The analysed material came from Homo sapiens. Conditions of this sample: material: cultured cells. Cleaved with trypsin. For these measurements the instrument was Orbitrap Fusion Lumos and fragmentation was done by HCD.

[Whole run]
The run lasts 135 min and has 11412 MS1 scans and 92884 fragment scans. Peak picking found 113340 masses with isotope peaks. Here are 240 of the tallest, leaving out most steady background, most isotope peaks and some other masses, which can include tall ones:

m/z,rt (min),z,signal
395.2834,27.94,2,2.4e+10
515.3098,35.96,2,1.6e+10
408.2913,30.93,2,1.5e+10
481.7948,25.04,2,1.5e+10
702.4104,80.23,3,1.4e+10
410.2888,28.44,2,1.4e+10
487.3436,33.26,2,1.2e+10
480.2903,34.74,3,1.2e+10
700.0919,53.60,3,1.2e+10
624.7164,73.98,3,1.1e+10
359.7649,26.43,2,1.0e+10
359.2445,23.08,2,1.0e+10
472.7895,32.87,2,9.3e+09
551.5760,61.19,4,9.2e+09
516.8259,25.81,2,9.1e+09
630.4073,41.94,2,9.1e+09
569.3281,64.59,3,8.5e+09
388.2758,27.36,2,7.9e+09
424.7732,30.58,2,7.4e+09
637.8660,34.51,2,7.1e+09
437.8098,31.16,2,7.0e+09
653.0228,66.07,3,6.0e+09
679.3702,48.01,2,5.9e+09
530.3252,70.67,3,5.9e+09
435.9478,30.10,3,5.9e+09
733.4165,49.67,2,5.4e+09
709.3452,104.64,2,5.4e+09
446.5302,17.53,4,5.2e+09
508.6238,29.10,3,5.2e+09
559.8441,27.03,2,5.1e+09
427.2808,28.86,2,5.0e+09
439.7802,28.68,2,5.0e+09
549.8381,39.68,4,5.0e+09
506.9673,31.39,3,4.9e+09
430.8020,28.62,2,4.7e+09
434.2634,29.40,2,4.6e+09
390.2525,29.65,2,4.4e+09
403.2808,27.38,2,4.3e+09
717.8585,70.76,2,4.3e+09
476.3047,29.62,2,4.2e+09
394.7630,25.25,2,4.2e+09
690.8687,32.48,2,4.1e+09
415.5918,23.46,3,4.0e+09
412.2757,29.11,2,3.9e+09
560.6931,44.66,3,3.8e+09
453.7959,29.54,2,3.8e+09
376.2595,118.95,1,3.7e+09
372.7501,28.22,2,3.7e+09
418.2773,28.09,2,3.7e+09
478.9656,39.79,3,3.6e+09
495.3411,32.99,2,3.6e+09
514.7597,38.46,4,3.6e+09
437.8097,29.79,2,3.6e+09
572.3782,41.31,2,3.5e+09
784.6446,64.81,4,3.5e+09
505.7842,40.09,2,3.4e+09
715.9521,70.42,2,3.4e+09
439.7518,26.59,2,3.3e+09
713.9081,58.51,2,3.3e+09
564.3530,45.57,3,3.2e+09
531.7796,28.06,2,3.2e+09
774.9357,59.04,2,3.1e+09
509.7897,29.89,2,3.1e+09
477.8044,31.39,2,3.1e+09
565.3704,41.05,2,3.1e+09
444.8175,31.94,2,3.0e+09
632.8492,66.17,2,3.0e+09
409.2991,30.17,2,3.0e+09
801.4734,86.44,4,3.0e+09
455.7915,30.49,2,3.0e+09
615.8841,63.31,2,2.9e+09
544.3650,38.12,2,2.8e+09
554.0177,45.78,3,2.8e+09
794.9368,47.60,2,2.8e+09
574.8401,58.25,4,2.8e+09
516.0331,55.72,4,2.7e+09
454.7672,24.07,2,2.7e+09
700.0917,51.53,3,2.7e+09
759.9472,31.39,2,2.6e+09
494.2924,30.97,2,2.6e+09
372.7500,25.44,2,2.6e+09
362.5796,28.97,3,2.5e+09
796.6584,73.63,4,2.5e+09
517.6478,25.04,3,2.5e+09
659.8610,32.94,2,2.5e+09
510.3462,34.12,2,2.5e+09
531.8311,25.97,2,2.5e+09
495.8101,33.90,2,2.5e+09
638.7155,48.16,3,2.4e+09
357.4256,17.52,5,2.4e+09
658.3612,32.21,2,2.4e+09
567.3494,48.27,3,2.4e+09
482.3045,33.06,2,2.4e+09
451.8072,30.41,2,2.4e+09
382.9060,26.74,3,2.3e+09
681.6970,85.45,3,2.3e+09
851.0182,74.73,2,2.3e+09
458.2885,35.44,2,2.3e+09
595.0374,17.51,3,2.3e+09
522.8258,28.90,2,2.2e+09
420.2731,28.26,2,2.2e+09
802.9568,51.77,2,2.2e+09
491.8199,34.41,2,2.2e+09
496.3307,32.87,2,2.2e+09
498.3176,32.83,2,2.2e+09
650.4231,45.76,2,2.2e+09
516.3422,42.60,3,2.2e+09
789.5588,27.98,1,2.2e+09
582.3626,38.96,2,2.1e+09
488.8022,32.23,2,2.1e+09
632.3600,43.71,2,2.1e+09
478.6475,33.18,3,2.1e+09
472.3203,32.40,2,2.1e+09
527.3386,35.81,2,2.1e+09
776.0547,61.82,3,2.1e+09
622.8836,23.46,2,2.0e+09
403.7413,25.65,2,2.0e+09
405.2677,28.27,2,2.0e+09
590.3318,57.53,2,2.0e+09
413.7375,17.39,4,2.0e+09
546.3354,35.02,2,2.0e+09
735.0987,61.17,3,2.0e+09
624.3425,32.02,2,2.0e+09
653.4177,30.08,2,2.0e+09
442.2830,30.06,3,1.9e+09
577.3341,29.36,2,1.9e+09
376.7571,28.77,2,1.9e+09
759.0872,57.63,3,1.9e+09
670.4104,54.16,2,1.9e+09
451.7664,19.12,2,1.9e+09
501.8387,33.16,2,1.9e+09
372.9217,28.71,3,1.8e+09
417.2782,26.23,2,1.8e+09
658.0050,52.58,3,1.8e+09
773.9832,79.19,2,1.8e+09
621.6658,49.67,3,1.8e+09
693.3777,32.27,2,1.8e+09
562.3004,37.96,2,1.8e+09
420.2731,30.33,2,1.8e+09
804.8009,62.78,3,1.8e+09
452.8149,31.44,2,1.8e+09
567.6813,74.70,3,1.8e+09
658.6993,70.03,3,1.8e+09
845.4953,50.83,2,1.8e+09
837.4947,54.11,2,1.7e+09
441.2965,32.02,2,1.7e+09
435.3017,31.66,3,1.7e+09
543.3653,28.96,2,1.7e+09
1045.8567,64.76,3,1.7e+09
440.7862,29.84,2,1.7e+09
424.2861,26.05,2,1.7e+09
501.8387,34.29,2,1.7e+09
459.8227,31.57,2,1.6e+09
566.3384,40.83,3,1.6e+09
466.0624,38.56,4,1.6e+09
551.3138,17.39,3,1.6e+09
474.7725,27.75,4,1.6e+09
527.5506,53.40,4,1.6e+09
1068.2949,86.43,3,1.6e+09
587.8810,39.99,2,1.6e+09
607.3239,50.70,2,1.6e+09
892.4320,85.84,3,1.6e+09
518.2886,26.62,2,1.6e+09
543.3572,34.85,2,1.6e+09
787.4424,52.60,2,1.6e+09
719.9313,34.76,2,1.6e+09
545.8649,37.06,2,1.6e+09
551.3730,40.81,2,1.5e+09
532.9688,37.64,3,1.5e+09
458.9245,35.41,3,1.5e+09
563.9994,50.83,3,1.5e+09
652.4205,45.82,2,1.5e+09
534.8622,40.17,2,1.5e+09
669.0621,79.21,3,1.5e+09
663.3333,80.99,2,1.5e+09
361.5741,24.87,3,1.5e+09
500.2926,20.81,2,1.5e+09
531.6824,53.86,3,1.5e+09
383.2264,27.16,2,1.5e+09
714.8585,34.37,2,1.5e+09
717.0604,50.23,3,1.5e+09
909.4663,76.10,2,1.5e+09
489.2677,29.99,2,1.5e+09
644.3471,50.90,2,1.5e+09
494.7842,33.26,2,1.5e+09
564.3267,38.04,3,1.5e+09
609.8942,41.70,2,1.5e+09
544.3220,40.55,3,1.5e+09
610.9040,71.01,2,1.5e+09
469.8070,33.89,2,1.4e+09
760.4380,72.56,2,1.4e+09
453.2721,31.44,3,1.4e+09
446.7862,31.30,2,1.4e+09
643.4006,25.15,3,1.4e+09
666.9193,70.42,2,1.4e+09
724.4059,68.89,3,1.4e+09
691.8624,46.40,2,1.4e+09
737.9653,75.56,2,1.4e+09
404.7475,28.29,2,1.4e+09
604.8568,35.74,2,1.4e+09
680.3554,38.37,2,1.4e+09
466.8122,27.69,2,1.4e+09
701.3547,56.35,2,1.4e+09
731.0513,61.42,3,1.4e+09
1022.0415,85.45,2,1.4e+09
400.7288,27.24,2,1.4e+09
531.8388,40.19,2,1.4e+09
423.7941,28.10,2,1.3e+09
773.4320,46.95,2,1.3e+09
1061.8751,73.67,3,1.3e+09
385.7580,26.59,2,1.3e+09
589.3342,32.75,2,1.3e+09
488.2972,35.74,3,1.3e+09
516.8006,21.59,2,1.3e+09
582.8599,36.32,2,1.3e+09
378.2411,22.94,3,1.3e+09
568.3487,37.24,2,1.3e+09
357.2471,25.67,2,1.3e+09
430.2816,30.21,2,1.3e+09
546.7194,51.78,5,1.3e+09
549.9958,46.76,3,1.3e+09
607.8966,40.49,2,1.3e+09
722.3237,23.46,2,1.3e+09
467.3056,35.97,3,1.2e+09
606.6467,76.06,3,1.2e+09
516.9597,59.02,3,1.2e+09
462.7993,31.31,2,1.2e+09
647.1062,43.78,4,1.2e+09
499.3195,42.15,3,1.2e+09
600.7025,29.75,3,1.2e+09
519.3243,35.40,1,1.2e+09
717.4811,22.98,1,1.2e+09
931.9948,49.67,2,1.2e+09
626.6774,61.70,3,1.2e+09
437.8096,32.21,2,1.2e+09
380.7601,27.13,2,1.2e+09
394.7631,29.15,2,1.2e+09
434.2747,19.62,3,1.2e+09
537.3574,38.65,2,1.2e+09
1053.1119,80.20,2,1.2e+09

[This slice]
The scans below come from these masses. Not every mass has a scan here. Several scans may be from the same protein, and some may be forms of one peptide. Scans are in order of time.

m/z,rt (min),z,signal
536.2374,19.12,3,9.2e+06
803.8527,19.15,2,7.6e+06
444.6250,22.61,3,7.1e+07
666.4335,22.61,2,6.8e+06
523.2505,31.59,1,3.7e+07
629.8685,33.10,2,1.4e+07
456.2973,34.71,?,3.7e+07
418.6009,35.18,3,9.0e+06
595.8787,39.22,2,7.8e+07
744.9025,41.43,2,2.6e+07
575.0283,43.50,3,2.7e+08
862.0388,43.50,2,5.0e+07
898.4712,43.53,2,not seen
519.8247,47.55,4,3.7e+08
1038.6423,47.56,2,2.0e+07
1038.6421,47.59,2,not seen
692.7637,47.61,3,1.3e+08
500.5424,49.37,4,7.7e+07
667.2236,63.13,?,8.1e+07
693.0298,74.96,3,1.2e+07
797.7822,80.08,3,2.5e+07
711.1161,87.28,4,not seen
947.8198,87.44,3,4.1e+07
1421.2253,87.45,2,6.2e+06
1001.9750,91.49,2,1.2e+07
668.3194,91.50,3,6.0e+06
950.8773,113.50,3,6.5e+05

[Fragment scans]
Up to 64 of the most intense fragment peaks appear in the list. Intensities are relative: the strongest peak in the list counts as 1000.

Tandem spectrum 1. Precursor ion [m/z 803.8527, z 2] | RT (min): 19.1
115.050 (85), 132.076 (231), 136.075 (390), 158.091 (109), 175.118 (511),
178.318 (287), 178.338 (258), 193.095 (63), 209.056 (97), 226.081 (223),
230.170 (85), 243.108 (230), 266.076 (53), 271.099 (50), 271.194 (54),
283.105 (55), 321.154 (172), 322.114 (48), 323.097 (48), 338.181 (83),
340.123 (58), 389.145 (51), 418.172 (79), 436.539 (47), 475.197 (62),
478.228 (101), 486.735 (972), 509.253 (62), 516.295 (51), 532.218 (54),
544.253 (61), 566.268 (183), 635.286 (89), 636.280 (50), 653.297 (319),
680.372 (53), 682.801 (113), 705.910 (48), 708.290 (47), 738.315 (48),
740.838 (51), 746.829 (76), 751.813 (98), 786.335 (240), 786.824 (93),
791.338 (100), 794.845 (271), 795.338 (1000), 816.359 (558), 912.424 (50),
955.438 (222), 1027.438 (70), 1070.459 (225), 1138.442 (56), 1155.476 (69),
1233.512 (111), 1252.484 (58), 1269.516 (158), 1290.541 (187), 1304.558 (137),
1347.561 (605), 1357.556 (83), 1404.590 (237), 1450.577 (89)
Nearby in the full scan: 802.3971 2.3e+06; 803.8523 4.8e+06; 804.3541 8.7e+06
Interpreted peaks: 175.118 [y1] | 338.181 [y2] | 566.268 [y5] | 653.297 [y6] | 816.359 [y7] | 486.735 [y8(2+)] | 544.253 [y9(2+)] | 682.801 [y12(2+)] | 746.829 [y13(2+)] | 243.108 [b2] | 791.338 [b7] | 1155.476 [b11] | 1269.516 [b12] | 158.091 [y1-NH3] | 321.154 [y2-NH3] | 635.286 [y6-H2O] | 955.438 [y8-NH3] | 1070.459 [y9-NH3] | 1233.512 [y10-NH3] | 1290.541 [y11-NH3] | 1347.561 [y12-NH3] | 738.315 [y13-NH3(2+)] | 226.081 [b2-NH3] | 283.105 [b3-NH3] | 340.123 [b4-NH3] | 1138.442 [b11-NH3] | 1252.484 [b12-NH3] | 794.845 [precursor-H2O(2+)] | 795.338 [precursor-NH3(2+)] | 115.050 [internal GG] | 136.075 [immonium Y]
Putative peptide: NQGGYDRYSGGNYR (0.99)

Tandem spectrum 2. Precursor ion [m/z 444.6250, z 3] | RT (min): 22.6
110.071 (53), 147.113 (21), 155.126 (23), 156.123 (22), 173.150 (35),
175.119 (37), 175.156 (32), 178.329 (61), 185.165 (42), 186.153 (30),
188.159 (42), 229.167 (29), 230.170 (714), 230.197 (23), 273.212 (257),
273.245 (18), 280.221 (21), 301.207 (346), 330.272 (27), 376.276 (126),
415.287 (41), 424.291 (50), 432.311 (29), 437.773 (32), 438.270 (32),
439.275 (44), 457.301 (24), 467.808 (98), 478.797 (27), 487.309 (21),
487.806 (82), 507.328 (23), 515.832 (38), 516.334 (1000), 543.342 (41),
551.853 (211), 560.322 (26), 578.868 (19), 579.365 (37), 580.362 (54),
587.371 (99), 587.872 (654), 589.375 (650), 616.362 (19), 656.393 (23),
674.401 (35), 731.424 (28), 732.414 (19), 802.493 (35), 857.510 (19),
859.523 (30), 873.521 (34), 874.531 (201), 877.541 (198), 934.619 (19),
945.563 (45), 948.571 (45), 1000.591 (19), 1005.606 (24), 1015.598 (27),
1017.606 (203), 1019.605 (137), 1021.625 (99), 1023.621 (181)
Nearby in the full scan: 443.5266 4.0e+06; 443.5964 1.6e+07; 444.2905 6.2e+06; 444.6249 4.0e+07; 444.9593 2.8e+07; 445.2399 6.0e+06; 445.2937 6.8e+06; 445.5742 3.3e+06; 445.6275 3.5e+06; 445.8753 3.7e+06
Interpreted peaks: 376.276 [y1] | 424.291 [y4(2+)] | 467.808 [y5(2+)] | 516.334 [y6(2+)] | 301.207 [b1] | 478.797 [b6(2+)] | 507.328 [y6-H2O(2+)] | 273.212 [a1] | 457.301 [a3] | 656.393 [internal PSGGK(tmt)] | 230.170 [tag ion]
Putative peptide: (tmt)-APSGGK(tmt)K(tmt) (0.95)

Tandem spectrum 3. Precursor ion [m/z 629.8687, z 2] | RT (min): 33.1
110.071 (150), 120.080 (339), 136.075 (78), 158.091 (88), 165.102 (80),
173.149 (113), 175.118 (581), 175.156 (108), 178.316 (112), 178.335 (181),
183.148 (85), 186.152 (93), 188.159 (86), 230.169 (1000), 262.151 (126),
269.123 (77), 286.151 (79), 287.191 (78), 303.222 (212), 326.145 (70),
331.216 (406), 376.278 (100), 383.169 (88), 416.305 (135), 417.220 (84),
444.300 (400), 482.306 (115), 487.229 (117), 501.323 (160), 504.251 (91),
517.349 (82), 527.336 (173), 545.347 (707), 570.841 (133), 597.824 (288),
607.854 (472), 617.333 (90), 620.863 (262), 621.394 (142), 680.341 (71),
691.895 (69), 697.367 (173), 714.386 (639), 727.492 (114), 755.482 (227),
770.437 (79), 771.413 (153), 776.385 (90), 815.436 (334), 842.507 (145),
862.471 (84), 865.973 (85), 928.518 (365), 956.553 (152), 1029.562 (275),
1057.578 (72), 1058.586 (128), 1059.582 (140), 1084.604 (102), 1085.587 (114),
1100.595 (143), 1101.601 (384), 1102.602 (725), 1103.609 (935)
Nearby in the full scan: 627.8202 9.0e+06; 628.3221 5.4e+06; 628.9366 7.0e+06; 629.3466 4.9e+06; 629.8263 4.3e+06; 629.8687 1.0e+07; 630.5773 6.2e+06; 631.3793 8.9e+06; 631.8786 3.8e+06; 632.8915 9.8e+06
Interpreted peaks: 175.118 [y1] | 417.220 [y4] | 504.251 [y5] | 617.333 [y6] | 714.386 [y7] | 815.436 [y8] | 928.518 [y9] | 331.216 [b1] | 444.300 [b2] | 545.347 [b3] | 755.482 [b5] | 842.507 [b6] | 956.553 [b8] | 1084.604 [b9] | 158.091 [y1-NH3] | 286.151 [y2-NH3] | 487.229 [y5-NH3] | 697.367 [y7-NH3] | 527.336 [b3-H2O] | 303.222 [a1] | 416.305 [a2] | 517.349 [a3] | 727.492 [a5] | 620.863 [precursor-H2O(2+)] | 230.169 [tag ion]
Putative peptide: (tmt)-TLTPISGGQR (0.99)

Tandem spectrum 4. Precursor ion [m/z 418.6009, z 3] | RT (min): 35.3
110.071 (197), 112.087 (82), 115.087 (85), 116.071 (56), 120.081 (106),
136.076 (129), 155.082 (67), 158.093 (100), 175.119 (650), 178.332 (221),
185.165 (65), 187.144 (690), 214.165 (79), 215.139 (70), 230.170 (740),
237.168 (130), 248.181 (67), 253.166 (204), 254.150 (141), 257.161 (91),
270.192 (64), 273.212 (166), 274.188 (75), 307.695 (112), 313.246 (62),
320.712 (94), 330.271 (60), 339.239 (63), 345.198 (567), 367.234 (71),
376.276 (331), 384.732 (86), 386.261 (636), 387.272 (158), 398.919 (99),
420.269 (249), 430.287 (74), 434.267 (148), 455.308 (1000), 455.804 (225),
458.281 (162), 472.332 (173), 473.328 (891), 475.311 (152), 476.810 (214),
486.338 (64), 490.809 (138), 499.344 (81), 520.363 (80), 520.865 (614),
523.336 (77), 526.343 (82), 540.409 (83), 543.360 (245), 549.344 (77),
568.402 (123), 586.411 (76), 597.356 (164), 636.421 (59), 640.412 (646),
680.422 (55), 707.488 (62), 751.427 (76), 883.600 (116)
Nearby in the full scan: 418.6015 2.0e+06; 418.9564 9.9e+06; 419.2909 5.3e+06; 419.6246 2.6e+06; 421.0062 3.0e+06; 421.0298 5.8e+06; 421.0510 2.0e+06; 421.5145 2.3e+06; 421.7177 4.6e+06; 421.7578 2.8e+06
Interpreted peaks: 175.119 [y1] | 274.188 [y2] | 387.272 [y3] | 486.338 [y4] | 543.360 [y5] | 640.412 [y6] | 320.712 [y6(2+)] | 455.308 [y8(2+)] | 345.198 [b1] | 458.281 [b2] | 307.695 [b3(2+)] | 384.732 [b5(2+)] | 434.267 [b6(2+)] | 490.809 [b7(2+)] | 158.093 [y1-NH3] | 257.161 [y2-NH3] | 597.356 [b3-NH3] | 751.427 [b5-NH3] | 430.287 [a2] | 254.150 [internal PGV] | 367.234 [internal PGVI] | 112.087 [immonium R-NH3] | 230.170 [tag ion]
Putative peptide: (tmt)-DLRPGVIVR (0.99)

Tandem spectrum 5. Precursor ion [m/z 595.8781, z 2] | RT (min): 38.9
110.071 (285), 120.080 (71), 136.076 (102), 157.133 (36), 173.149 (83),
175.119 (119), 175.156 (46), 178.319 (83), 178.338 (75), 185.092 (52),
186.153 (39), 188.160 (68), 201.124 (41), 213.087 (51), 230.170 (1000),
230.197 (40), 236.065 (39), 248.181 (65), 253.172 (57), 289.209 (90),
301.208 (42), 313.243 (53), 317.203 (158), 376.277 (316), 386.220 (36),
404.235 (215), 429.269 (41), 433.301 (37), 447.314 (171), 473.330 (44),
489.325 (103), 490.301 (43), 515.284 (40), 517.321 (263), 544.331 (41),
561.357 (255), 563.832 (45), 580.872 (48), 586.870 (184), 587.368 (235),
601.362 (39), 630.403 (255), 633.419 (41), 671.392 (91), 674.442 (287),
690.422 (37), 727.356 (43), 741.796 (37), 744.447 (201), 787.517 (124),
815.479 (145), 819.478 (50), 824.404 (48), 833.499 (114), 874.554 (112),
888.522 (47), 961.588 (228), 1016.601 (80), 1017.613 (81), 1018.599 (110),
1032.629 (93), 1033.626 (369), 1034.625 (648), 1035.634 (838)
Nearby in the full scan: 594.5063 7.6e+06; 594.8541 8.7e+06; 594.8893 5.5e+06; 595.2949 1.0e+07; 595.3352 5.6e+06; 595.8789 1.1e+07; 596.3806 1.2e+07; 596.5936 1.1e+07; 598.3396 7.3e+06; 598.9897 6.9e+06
Interpreted peaks: 376.277 [y1] | 447.314 [y2] | 561.357 [y3] | 674.442 [y4] | 874.554 [y6] | 317.203 [b1] | 404.235 [b2] | 517.321 [b3] | 630.403 [b4] | 744.447 [b5] | 815.479 [b6] | 544.331 [y3-NH3] | 429.269 [y6-NH3(2+)] | 386.220 [b2-H2O] | 289.209 [a1] | 489.325 [a3] | 586.870 [precursor-H2O(2+)] | 587.368 [precursor-NH3(2+)] | 230.170 [tag ion]
Putative peptide: (tmt)-SSILNAK(tmt) (0.50); (tmt)-SSLLNAK(tmt) (0.50)
I/L variants: identical fragment masses.

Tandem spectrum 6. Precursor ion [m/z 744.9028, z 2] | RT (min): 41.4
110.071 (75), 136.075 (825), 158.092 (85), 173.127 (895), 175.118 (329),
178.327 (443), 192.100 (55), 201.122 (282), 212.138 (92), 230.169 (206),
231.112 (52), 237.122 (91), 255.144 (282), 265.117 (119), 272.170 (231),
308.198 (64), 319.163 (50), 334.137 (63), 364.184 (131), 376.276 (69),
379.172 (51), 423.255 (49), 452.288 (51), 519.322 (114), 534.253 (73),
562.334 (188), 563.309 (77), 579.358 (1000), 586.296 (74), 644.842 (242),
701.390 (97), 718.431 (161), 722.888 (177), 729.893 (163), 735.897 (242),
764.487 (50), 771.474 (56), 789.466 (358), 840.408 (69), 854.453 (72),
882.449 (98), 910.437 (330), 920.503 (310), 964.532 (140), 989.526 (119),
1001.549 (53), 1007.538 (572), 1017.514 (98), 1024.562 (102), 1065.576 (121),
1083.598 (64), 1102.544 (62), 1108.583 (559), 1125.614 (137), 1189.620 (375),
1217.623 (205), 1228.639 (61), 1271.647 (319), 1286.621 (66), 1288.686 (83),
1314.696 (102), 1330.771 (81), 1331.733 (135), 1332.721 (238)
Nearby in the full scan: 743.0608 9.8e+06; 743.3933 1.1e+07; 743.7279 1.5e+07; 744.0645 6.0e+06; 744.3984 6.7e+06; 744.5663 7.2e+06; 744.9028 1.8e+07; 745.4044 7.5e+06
Interpreted peaks: 175.118 [y1] | 272.170 [y2] | 579.358 [y5] | 1024.562 [y9] | 1125.614 [y10] | 563.309 [y10(2+)] | 1288.686 [y11] | 644.842 [y11(2+)] | 701.390 [y12(2+)] | 201.122 [b2] | 364.184 [b3] | 910.437 [b8] | 1217.623 [b11] | 158.092 [y1-NH3] | 255.144 [y2-NH3] | 562.334 [y5-NH3] | 718.431 [y6-NH3] | 789.466 [y7-NH3] | 920.503 [y8-NH3] | 1007.538 [y9-NH3] | 1108.583 [y10-NH3] | 1271.647 [y11-NH3] | 534.253 [b5-H2O] | 173.127 [a2] | 882.449 [a8] | 735.897 [precursor-H2O(2+)] | 237.122 [internal YT-CO] | 265.117 [internal YT] | 136.075 [immonium Y]
Putative peptide: SLYTSMARPPLPR (0.99)

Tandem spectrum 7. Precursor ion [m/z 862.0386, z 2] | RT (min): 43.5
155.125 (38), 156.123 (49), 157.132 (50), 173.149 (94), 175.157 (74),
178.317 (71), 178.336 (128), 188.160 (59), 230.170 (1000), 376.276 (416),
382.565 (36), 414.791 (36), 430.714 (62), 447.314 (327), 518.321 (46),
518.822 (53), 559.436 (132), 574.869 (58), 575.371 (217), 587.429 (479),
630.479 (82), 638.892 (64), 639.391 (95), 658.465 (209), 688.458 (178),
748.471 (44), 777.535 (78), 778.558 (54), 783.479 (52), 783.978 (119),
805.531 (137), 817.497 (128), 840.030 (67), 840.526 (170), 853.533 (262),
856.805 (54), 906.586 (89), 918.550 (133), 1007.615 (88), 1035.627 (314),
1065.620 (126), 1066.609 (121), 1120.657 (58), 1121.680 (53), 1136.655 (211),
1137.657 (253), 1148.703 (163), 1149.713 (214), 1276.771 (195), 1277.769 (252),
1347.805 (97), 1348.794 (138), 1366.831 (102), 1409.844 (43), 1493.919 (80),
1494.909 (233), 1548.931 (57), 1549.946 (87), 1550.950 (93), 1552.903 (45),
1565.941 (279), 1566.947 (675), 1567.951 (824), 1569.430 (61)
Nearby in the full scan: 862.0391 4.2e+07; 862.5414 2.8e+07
Interpreted peaks: 376.276 [y1] | 447.314 [y2] | 575.371 [y3] | 688.458 [y4] | 817.497 [y5] | 918.550 [y6] | 1065.620 [y7] | 1136.655 [y8] | 587.429 [b1] | 658.465 [b2] | 805.531 [b3] | 906.586 [b4] | 1035.627 [b5] | 518.321 [b5(2+)] | 1148.703 [b6] | 574.869 [b6(2+)] | 1276.771 [b7] | 638.892 [b7(2+)] | 1347.805 [b8] | 559.436 [a1] | 630.479 [a2] | 777.535 [a3] | 853.533 [precursor-NH3(2+)] | 230.170 [tag ion] | 518.822 [b5(2+) iso1] | 639.391 [b7(2+) iso1] | 1137.657 [y8 iso1] | 1149.713 [b6 iso1] | 1277.769 [b7 iso1]
Putative peptide: (tmt)-K(tmt)AFTELQAK(tmt) (0.99)

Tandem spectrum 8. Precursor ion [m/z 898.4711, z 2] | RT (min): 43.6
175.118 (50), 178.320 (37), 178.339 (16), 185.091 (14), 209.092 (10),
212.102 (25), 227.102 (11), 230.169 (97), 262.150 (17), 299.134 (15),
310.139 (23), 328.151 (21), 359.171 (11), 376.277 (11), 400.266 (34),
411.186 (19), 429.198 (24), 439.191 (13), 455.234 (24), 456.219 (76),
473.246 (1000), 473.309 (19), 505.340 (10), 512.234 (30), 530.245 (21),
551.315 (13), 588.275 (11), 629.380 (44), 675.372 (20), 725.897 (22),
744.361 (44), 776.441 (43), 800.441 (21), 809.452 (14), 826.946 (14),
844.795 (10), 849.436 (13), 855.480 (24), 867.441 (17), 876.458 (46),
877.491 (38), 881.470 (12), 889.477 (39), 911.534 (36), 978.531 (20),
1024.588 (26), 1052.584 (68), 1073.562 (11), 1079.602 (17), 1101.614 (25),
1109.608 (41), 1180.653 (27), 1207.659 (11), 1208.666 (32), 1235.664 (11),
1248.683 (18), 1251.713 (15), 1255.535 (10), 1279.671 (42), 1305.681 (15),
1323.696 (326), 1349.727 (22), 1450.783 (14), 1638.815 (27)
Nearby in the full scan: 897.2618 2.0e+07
Interpreted peaks: 175.118 [y1] | 262.150 [y2] | 473.246 [y4] | 588.275 [y5] | 744.361 [y7] | 1101.614 [y8] | 551.315 [y8(2+)] | 1248.683 [y9] | 1349.727 [y10] | 675.372 [y10(2+)] | 1450.783 [y11] | 725.897 [y11(2+)] | 826.946 [y13(2+)] | 1052.584 [b7] | 1109.608 [b8] | 1208.666 [b9] | 1323.696 [b10] | 359.171 [y3-NH3] | 455.234 [y4-H2O] | 456.219 [y4-NH3] | 227.102 [b2-H2O] | 328.151 [b3-H2O] | 429.198 [b4-H2O] | 530.245 [b5-H2O] | 1305.681 [b10-H2O] | 1024.588 [a7] | 889.477 [precursor-H2O(2+)] | 212.102 [internal PN] | 299.134 [internal PNS] | 629.380 [internal K(tmt)GVD] | 230.169 [tag ion]
Putative peptide: (ac)-TTTTTFK(tmt)GVDPNSR (0.99)

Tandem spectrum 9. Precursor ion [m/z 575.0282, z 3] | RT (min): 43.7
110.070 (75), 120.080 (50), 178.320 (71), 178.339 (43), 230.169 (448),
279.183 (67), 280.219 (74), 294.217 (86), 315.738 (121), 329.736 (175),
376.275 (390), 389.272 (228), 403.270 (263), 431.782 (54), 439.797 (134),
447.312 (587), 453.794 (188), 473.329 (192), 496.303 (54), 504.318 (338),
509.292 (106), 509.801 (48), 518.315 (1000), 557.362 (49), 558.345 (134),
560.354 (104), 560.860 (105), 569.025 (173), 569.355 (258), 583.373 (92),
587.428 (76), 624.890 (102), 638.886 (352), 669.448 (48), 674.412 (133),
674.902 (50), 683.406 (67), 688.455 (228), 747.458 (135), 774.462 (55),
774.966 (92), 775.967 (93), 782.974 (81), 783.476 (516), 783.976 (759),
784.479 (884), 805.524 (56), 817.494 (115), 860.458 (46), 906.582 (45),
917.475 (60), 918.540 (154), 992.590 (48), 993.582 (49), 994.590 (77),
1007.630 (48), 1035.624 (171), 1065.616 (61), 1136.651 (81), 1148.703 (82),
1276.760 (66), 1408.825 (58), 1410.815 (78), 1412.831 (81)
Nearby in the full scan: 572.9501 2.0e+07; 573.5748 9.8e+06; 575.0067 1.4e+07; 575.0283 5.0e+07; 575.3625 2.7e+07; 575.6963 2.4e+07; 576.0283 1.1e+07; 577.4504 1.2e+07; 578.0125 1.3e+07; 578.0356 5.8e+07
Same neutral mass as scan 7, at another charge and at about the same time. The peaks in common include scan 7's b7(2+), y1, y2, y4, y5, y6, y7 and y8.
Interpreted peaks: 376.275 [y1] | 447.312 [y2] | 688.455 [y4] | 817.494 [y5] | 918.540 [y6] | 1065.616 [y7] | 1136.651 [y8] | 587.428 [b1] | 294.217 [b1(2+)] | 329.736 [b2(2+)] | 403.270 [b3(2+)] | 906.582 [b4] | 453.794 [b4(2+)] | 1035.624 [b5] | 518.315 [b5(2+)] | 1148.703 [b6] | 1276.760 [b7] | 638.886 [b7(2+)] | 557.362 [y3-H2O] | 558.345 [y3-NH3] | 509.801 [b5-NH3(2+)] | 1007.630 [a5] | 569.025 [precursor-H2O(3+)] | 569.355 [precursor-NH3(3+)] | 120.080 [immonium F] | 230.169 [tag ion]
Putative peptide: (tmt)-K(tmt)AFTELQAK(tmt) (0.99)

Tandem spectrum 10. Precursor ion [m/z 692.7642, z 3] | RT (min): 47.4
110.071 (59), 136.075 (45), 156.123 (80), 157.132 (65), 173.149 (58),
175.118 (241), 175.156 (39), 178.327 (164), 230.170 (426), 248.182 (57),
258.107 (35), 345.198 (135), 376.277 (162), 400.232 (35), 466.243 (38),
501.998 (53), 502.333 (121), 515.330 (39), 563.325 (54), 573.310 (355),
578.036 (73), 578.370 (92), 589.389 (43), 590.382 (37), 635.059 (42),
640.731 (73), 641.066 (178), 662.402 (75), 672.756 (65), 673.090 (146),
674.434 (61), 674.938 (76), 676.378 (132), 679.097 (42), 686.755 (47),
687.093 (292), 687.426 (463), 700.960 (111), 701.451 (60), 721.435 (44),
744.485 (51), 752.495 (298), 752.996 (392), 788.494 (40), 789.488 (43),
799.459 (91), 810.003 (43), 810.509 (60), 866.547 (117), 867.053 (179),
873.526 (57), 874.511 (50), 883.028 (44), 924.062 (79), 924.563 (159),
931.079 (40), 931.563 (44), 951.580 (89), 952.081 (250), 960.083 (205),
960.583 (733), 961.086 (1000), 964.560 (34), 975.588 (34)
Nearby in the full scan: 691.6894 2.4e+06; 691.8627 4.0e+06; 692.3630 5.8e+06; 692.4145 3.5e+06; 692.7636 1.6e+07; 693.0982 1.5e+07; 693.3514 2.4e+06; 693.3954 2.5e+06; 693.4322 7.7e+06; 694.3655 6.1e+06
Interpreted peaks: 175.118 [y1] | 466.243 [y3] | 676.378 [y5] | 752.495 [y8(2+)] | 501.998 [y8(3+)] | 810.003 [y9(2+)] | 866.547 [y10(2+)] | 578.036 [y10(3+)] | 345.198 [b1] | 573.310 [b3] | 700.960 [b6(2+)] | 951.580 [b10(2+)] | 686.755 [precursor-H2O(3+)] | 687.093 [precursor-NH3(3+)] | 136.075 [immonium Y] | 230.170 [tag ion] | 578.370 [y10(3+) iso1] | 687.426 [precursor-NH3(3+) iso1] | 752.996 [y8(2+) iso1] | 810.509 [y9(2+) iso1] | 867.053 [y10(2+) iso1]
Putative peptide: (tmt)-DLDLK(tmt)K(tmt)PIYQR (0.99)

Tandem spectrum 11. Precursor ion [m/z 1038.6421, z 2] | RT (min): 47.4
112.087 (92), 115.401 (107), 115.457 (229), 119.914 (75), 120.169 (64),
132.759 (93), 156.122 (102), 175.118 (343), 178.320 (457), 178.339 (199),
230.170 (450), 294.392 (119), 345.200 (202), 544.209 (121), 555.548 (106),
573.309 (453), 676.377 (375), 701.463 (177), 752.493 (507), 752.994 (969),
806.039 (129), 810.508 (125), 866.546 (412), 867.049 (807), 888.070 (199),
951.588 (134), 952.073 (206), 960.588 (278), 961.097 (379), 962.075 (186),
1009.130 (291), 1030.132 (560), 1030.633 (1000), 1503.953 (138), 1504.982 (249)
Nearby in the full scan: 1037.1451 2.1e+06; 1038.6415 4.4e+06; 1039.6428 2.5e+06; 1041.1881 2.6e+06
Same neutral mass as scan 10, at another charge and at about the same time. Recurring here: that scan's b1, b3, b10(2+), y1, y5, y8(2+) and y10(2+).
Interpreted peaks: 175.118 [y1] | 676.377 [y5] | 1503.953 [y8] | 752.493 [y8(2+)] | 866.546 [y10(2+)] | 345.200 [b1] | 573.309 [b3] | 806.039 [b8(2+)] | 951.588 [b10(2+)] | 1030.132 [precursor-NH3(2+)] | 112.087 [immonium R-NH3] | 230.170 [tag ion] | 867.049 [y10(2+) iso1] | 1030.633 [precursor-NH3(2+) iso1]
Putative peptide: (tmt)-DLDLK(tmt)K(tmt)PIYQR (0.95)

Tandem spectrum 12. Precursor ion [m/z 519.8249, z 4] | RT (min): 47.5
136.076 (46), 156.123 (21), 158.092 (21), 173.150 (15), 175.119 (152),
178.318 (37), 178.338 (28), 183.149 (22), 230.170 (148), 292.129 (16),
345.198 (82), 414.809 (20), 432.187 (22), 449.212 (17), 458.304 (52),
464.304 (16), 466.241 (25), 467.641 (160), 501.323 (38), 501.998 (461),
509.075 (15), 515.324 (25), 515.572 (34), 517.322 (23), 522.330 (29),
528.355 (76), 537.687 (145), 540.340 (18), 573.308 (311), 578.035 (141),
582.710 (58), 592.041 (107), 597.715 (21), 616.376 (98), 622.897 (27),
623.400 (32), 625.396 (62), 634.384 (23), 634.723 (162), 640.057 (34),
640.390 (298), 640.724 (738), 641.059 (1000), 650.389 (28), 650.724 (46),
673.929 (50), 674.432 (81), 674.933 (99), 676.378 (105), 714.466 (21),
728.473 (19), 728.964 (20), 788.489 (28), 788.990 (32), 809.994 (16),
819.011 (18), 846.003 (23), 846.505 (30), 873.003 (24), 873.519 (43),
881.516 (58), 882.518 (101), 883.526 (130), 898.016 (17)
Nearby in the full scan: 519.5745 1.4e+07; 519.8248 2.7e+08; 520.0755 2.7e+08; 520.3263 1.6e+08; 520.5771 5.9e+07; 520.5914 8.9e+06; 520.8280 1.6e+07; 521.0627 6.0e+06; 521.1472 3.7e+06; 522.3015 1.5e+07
Same neutral mass as scan 10, at another charge and at about the same time. Recurring here: scan 10's b1, b3, y1, y3, y5, y8(3+) and y10(3+).
Interpreted peaks: 175.119 [y1] | 466.241 [y3] | 676.378 [y5] | 517.322 [y6(2+)] | 464.304 [y7(3+)] | 501.998 [y8(3+)] | 540.340 [y9(3+)] | 578.035 [y10(3+)] | 345.198 [b1] | 573.308 [b3] | 522.330 [b5(2+)] | 467.641 [b6(3+)] | 537.687 [b8(3+)] | 592.041 [b9(3+)] | 634.723 [b10(3+)] | 158.092 [y1-NH3] | 449.212 [y3-NH3] | 515.324 [precursor-H2O(4+)] | 515.572 [precursor-NH3(4+)] | 136.076 [immonium Y] | 230.170 [tag ion]
Putative peptide: (tmt)-DLDLK(tmt)K(tmt)PIYQR (0.99)

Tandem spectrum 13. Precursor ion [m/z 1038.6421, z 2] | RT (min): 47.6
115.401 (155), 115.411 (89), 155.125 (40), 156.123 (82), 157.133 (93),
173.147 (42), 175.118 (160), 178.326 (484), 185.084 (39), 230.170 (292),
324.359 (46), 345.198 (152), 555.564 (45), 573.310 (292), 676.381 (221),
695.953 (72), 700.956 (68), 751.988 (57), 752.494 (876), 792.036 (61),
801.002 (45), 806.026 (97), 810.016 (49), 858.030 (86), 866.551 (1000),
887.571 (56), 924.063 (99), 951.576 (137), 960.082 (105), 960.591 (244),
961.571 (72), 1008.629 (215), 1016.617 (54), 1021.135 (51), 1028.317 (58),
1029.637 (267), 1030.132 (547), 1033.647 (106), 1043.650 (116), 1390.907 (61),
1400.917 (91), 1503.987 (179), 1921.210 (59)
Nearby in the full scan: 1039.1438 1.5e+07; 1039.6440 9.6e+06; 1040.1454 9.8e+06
Same precursor as scan 11 and at about the same time. Shared peaks include scan 11's b1, b3, b8(2+), b10(2+), y1, y5, y8(2+) and y10(2+).
Interpreted peaks: 175.118 [y1] | 676.381 [y5] | 1033.647 [y6] | 1390.907 [y7] | 695.953 [y7(2+)] | 1503.987 [y8] | 752.494 [y8(2+)] | 810.016 [y9(2+)] | 866.551 [y10(2+)] | 345.198 [b1] | 573.310 [b3] | 1043.650 [b5] | 1400.917 [b6] | 700.956 [b6(2+)] | 806.026 [b8(2+)] | 887.571 [b9(2+)] | 951.576 [b10(2+)] | 1016.617 [y6-NH3] | 801.002 [y9-H2O(2+)] | 858.030 [y10-NH3(2+)] | 1029.637 [precursor-H2O(2+)] | 1030.132 [precursor-NH3(2+)] | 230.170 [tag ion]
Putative peptide: (tmt)-DLDLK(tmt)K(tmt)PIYQR (0.99)

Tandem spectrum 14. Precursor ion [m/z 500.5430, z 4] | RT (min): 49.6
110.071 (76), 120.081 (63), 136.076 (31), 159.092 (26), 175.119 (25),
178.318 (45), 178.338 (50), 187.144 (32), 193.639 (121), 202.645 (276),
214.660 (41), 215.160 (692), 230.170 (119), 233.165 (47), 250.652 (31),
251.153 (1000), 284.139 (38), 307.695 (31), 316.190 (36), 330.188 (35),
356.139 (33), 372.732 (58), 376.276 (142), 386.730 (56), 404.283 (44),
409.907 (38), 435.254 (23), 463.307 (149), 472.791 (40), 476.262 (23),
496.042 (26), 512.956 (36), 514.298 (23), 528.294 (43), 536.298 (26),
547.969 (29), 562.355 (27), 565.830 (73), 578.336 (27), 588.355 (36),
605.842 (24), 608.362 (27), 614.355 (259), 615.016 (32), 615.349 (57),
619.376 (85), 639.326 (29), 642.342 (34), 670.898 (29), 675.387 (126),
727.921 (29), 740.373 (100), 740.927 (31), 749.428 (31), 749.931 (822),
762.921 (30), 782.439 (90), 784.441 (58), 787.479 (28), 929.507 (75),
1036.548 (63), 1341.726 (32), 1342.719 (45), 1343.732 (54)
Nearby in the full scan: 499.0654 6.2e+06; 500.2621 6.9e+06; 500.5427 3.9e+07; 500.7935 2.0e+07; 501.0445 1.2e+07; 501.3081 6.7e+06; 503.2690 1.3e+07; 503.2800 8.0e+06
Interpreted peaks: 376.276 [y1] | 463.307 [y2] | 578.336 [y3] | 675.387 [y4] | 472.791 [y6(2+)] | 565.830 [y7(2+)] | 614.355 [y8(2+)] | 409.907 [y8(3+)] | 670.898 [y9(2+)] | 749.931 [y11(2+)] | 193.639 [b1(2+)] | 251.153 [b2(2+)] | 330.188 [b4(2+)] | 386.730 [b5(2+)] | 435.254 [b6(2+)] | 528.294 [b7(2+)] | 512.956 [b11(3+)] | 605.842 [y8-NH3(2+)] | 740.927 [y11-H2O(2+)] | 642.342 [b4-NH3] | 496.042 [precursor-H2O(4+)] | 284.139 [internal PW] | 159.092 [immonium W] | 230.170 [tag ion]
Putative peptide: (tmt)-RN(deam)GTLPWLRPDSK(tmt) (0.99)

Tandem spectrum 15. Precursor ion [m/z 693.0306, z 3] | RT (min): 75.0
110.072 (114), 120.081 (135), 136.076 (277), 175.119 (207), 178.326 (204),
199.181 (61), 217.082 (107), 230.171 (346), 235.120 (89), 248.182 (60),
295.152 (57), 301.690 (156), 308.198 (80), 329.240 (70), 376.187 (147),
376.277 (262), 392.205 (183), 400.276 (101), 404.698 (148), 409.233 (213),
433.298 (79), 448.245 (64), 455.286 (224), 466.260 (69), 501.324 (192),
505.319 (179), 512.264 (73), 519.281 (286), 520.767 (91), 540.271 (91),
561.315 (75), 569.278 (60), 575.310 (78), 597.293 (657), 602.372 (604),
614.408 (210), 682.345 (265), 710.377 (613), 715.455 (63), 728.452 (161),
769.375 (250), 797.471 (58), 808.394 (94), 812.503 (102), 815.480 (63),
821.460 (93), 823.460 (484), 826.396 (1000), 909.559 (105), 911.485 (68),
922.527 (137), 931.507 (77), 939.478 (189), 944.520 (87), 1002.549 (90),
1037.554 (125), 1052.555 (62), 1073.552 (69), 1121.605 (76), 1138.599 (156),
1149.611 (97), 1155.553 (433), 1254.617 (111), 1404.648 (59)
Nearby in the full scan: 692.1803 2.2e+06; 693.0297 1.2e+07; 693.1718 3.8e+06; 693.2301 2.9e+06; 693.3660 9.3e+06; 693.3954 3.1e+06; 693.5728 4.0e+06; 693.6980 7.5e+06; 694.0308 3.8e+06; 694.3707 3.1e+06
Interpreted peaks: 175.119 [y1] | 409.233 [y3] | 540.271 [y4] | 597.293 [y5] | 710.377 [y6] | 823.460 [y7] | 922.527 [y8] | 1037.554 [y9] | 1138.599 [y10] | 448.245 [b2] | 519.281 [b3] | 682.345 [b4] | 769.375 [b5] | 826.396 [b6] | 939.478 [b7] | 1155.553 [b9] | 1254.617 [b10] | 295.152 [y2-NH3] | 392.205 [y3-NH3] | 808.394 [b6-H2O] | 911.485 [a7] | 217.082 [internal TD] | 235.120 [internal PH] | 110.072 [immonium H] | 136.076 [immonium Y] | 230.171 [tag ion]
Putative peptide: (tmt)-MSAYSGITDVIIGMPHR (0.99)

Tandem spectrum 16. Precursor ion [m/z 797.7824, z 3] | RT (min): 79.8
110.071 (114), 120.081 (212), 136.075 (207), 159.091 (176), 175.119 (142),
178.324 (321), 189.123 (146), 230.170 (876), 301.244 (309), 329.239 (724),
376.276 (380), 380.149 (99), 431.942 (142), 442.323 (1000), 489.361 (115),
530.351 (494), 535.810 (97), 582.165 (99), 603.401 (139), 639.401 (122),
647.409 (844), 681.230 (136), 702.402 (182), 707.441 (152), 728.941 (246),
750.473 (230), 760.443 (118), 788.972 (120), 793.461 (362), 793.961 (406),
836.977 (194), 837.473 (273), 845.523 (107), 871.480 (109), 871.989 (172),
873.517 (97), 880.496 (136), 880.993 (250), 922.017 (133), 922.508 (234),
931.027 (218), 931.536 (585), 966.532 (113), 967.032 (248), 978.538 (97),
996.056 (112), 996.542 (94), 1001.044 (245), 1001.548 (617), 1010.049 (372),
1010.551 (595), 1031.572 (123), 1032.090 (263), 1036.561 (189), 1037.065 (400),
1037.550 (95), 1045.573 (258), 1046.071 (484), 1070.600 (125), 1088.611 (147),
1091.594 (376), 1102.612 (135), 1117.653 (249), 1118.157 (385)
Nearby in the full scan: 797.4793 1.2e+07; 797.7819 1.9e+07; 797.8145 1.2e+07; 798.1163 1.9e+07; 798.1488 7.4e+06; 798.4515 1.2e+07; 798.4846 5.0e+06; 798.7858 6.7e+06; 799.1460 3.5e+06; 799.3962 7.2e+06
Interpreted peaks: 189.123 [y2] | 329.239 [b1] | 442.323 [b2] | 750.473 [b5] | 647.409 [b7(2+)] | 728.941 [b8(2+)] | 793.461 [b9(2+)] | 836.977 [b10(2+)] | 880.496 [b11(2+)] | 931.027 [b12(2+)] | 966.532 [b13(2+)] | 1010.049 [b14(2+)] | 1045.573 [b15(2+)] | 871.480 [b11-H2O(2+)] | 871.989 [b11-NH3(2+)] | 922.017 [b12-H2O(2+)] | 922.508 [b12-NH3(2+)] | 1001.044 [b14-H2O(2+)] | 1001.548 [b14-NH3(2+)] | 1036.561 [b15-H2O(2+)] | 1037.065 [b15-NH3(2+)] | 301.244 [a1] | 136.075 [immonium Y] | 159.091 [immonium W] | 230.170 [tag ion] | 793.961 [b9(2+) iso1] | 837.473 [b10(2+) iso1] | 880.993 [b11(2+) iso1] | 967.032 [b13(2+) iso1] | 1010.551 [b14(2+) iso1] | 1046.071 [b15(2+) iso1]
Putative peptide: (tmt)-VLPPNWK(tmt)YESSTASALVA (0.99)

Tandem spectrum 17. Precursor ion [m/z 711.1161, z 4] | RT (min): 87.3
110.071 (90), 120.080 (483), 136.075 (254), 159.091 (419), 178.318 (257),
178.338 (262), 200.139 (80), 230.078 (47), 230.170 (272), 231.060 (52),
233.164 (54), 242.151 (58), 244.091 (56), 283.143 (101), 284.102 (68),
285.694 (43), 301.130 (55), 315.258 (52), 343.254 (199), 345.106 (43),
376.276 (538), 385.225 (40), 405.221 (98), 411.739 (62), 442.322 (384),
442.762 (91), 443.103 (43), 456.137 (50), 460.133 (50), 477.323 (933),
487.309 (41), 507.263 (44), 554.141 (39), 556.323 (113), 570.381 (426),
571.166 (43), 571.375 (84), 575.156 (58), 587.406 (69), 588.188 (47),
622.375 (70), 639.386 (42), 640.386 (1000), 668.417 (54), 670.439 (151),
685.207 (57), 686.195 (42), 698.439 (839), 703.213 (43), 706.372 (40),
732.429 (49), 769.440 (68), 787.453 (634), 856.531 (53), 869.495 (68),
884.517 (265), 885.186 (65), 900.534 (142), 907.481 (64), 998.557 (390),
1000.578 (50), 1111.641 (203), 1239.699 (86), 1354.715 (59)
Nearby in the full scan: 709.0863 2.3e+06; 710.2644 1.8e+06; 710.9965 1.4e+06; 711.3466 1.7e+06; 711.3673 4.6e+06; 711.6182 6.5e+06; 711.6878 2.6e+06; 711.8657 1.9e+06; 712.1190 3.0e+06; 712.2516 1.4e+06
Interpreted peaks: 376.276 [y1] | 477.323 [y2] | 640.386 [y3] | 787.453 [y4] | 900.534 [y5] | 343.254 [b1] | 442.322 [b2] | 570.381 [b3] | 698.439 [b4] | 884.517 [b5] | 998.557 [b6] | 1111.641 [b7] | 1239.699 [b8] | 1354.715 [b9] | 622.375 [y3-H2O] | 769.440 [y4-H2O] | 385.225 [y4-H2O(2+)] | 315.258 [a1] | 670.439 [a4] | 230.078 [internal DN] | 231.060 [internal DD] | 242.151 [internal LQ] | 244.091 [internal QD] | 301.130 [internal WN] | 345.106 [internal DND] | 460.133 [internal DNDD] | 120.080 [immonium F] | 136.075 [immonium Y] | 159.091 [immonium W] | 230.170 [tag ion]
Putative peptide: (tmt)-IVQQWNLQDNDDDQLFYTK(tmt) (0.99)

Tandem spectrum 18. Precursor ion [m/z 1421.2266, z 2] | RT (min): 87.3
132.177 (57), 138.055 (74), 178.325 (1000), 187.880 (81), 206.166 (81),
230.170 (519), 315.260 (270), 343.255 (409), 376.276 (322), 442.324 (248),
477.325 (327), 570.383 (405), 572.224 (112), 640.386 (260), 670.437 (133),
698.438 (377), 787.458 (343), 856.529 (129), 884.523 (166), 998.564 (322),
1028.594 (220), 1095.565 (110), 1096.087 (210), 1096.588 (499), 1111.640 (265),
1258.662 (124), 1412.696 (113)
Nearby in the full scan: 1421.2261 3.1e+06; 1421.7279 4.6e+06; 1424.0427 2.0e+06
The same neutral mass as scan 17, at another charge and at about the same time. Shared peaks include that scan's b4, b5, b6, b7, y1, y2, y3 and y4.
Interpreted peaks: 376.276 [y1] | 477.325 [y2] | 640.386 [y3] | 787.458 [y4] | 1028.594 [y6] | 1258.662 [y8] | 343.255 [b1] | 442.324 [b2] | 570.383 [b3] | 698.438 [b4] | 884.523 [b5] | 998.564 [b6] | 1111.640 [b7] | 315.260 [a1] | 856.529 [a5] | 230.170 [tag ion]
Putative peptide: (tmt)-IVQQWNLQDNDDDQLFYTK(tmt) (0.99)

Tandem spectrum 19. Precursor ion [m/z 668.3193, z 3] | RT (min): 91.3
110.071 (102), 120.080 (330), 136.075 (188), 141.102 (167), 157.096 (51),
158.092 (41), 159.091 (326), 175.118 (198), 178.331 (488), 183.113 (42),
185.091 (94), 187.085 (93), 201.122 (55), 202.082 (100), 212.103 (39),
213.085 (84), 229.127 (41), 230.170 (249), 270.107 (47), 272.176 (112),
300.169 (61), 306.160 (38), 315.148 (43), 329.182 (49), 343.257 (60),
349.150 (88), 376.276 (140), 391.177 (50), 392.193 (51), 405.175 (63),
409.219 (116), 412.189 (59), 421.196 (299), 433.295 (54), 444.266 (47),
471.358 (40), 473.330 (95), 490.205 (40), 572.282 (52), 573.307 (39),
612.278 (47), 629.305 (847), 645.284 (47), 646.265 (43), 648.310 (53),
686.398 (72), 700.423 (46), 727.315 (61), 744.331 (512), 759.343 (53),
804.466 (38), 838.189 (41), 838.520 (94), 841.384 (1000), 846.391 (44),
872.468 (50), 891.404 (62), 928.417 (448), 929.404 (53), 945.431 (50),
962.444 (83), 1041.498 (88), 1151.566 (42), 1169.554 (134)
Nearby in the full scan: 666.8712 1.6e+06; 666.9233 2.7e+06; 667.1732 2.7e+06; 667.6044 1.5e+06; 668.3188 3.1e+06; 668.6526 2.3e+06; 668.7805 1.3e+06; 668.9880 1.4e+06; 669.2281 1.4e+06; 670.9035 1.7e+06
Interpreted peaks: 175.118 [y1] | 409.219 [y3] | 572.282 [y4] | 629.305 [y5] | 744.331 [y6] | 841.384 [y7] | 421.196 [y7(2+)] | 928.417 [y8] | 1041.498 [y9] | 1169.554 [y11] | 945.431 [y16(2+)] | 300.169 [b2] | 648.310 [b5] | 891.404 [b7] | 962.444 [b8] | 158.092 [y1-NH3] | 229.127 [y2-NH3] | 392.193 [y3-NH3] | 612.278 [y5-NH3] | 412.189 [y7-H2O(2+)] | 272.176 [a2] | 157.096 [internal SP-CO] | 183.113 [internal LS-H2O] | 185.091 [internal SP] | 201.122 [internal LS] | 202.082 [internal SN] | 213.085 [internal PD] | 270.107 [internal PDG] | 329.182 [internal GALS] | 349.150 [internal SNF] | 391.177 [internal FWG] | 120.080 [immonium F] | 136.075 [immonium Y] | 159.091 [immonium W]
Putative peptide: LWSNFWGALSPDGYYAR (0.99)

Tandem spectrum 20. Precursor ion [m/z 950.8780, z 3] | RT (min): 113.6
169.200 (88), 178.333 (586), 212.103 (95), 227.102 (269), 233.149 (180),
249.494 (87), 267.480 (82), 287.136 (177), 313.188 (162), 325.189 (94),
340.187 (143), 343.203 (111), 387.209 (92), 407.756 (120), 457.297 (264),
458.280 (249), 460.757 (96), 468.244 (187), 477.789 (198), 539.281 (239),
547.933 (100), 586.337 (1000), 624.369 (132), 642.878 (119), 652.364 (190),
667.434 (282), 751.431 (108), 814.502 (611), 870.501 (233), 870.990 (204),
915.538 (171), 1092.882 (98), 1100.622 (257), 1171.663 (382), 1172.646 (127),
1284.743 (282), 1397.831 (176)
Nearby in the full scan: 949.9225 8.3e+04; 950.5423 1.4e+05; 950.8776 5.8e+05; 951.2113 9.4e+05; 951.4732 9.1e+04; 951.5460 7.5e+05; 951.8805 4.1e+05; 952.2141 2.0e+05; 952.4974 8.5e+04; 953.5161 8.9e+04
Interpreted peaks: 233.149 [y2] | 457.297 [b2] | 667.434 [b4] | 814.502 [b5] | 915.538 [b6] | 1100.622 [b8] | 1171.663 [b9] | 1284.743 [b10] | 1397.831 [b11] | 343.203 [y3-H2O] | 287.136 [internal TGQ] | 313.188 [internal QAL] | 340.187 [internal PEI] | 468.244 [internal PEIQ] | 539.281 [internal PEIQA] | 652.364 [internal PEIQAL]
Putative peptide: (tmt)-INPLFTGQALLENVPEIQALVQTL (0.90)

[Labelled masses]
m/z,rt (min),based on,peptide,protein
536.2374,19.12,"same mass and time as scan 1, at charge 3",NQGGYDRYSGGNYR,RBM3
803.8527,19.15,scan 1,NQGGYDRYSGGNYR,RBM3
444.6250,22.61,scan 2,(tmt)-APSGGK(tmt)K(tmt),H2AX
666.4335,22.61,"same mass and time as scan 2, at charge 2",(tmt)-APSGGK(tmt)K(tmt),H2AX
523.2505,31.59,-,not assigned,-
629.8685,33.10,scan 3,(tmt)-TLTPISGGQR,ORC1
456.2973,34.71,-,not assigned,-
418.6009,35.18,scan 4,(tmt)-DLRPGVIVR,MAT2A (or a close relative)
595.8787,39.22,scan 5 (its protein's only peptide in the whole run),(tmt)-SSILNAK(tmt) (I or L uncertain),MORC3 (or a close relative) (rests on one peptide)
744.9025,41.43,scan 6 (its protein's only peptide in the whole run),SLYTSMARPPLPR,MYO1E (rests on one peptide)
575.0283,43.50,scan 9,(tmt)-K(tmt)AFTELQAK(tmt),PFDN1
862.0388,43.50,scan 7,(tmt)-K(tmt)AFTELQAK(tmt),PFDN1
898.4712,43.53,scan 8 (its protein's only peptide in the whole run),(ac)-TTTTTFK(tmt)GVDPNSR,JPT1 (rests on one peptide)
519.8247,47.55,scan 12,(tmt)-DLDLK(tmt)K(tmt)PIYQR,MAT2A
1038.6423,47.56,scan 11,(tmt)-DLDLK(tmt)K(tmt)PIYQR,MAT2A
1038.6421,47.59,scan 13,(tmt)-DLDLK(tmt)K(tmt)PIYQR,MAT2A
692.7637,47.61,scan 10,(tmt)-DLDLK(tmt)K(tmt)PIYQR,MAT2A
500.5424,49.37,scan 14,(tmt)-RN(deam)GTLPWLRPDSK(tmt),MAT2A
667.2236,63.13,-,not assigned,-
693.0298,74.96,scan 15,(tmt)-MSAYSGITDVIIGMPHR,DHTKD1
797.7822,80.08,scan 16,(tmt)-VLPPNWK(tmt)YESSTASALVA,RPS13
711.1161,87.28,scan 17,(tmt)-IVQQWNLQDNDDDQLFYTK(tmt),PLOD2
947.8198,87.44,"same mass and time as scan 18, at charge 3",(tmt)-IVQQWNLQDNDDDQLFYTK(tmt),PLOD2
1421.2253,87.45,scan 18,(tmt)-IVQQWNLQDNDDDQLFYTK(tmt),PLOD2
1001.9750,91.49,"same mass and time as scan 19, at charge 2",LWSNFWGALSPDGYYAR,PLOD2
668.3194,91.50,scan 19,LWSNFWGALSPDGYYAR,PLOD2
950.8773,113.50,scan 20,(tmt)-INPLFTGQALLENVPEIQALVQTL,DHTKD1

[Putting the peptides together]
- Scans 4, 10, 11, 12, 13 and 14: 3 peptides of S-adenosylmethionine synthase isoform type-2 (MAT2A, P31153). These scans cover residues 169-181 and 354-373 of its 395 residues. 1 of the peptides could also come from a close relative.
- Scans 15 and 20: 2 peptides of 2-oxoadipate dehydrogenase complex component E1 (DHTKD1, Q96HY7). These scans cover residues 73-96 and 208-224 of its 919 residues.
- Scans 17, 18 and 19: 2 peptides of Procollagen-lysine,2-oxoglutarate 5-dioxygenase 2 (PLOD2, O00469). These scans cover residues 179-197 and 424-440 of its 737 residues.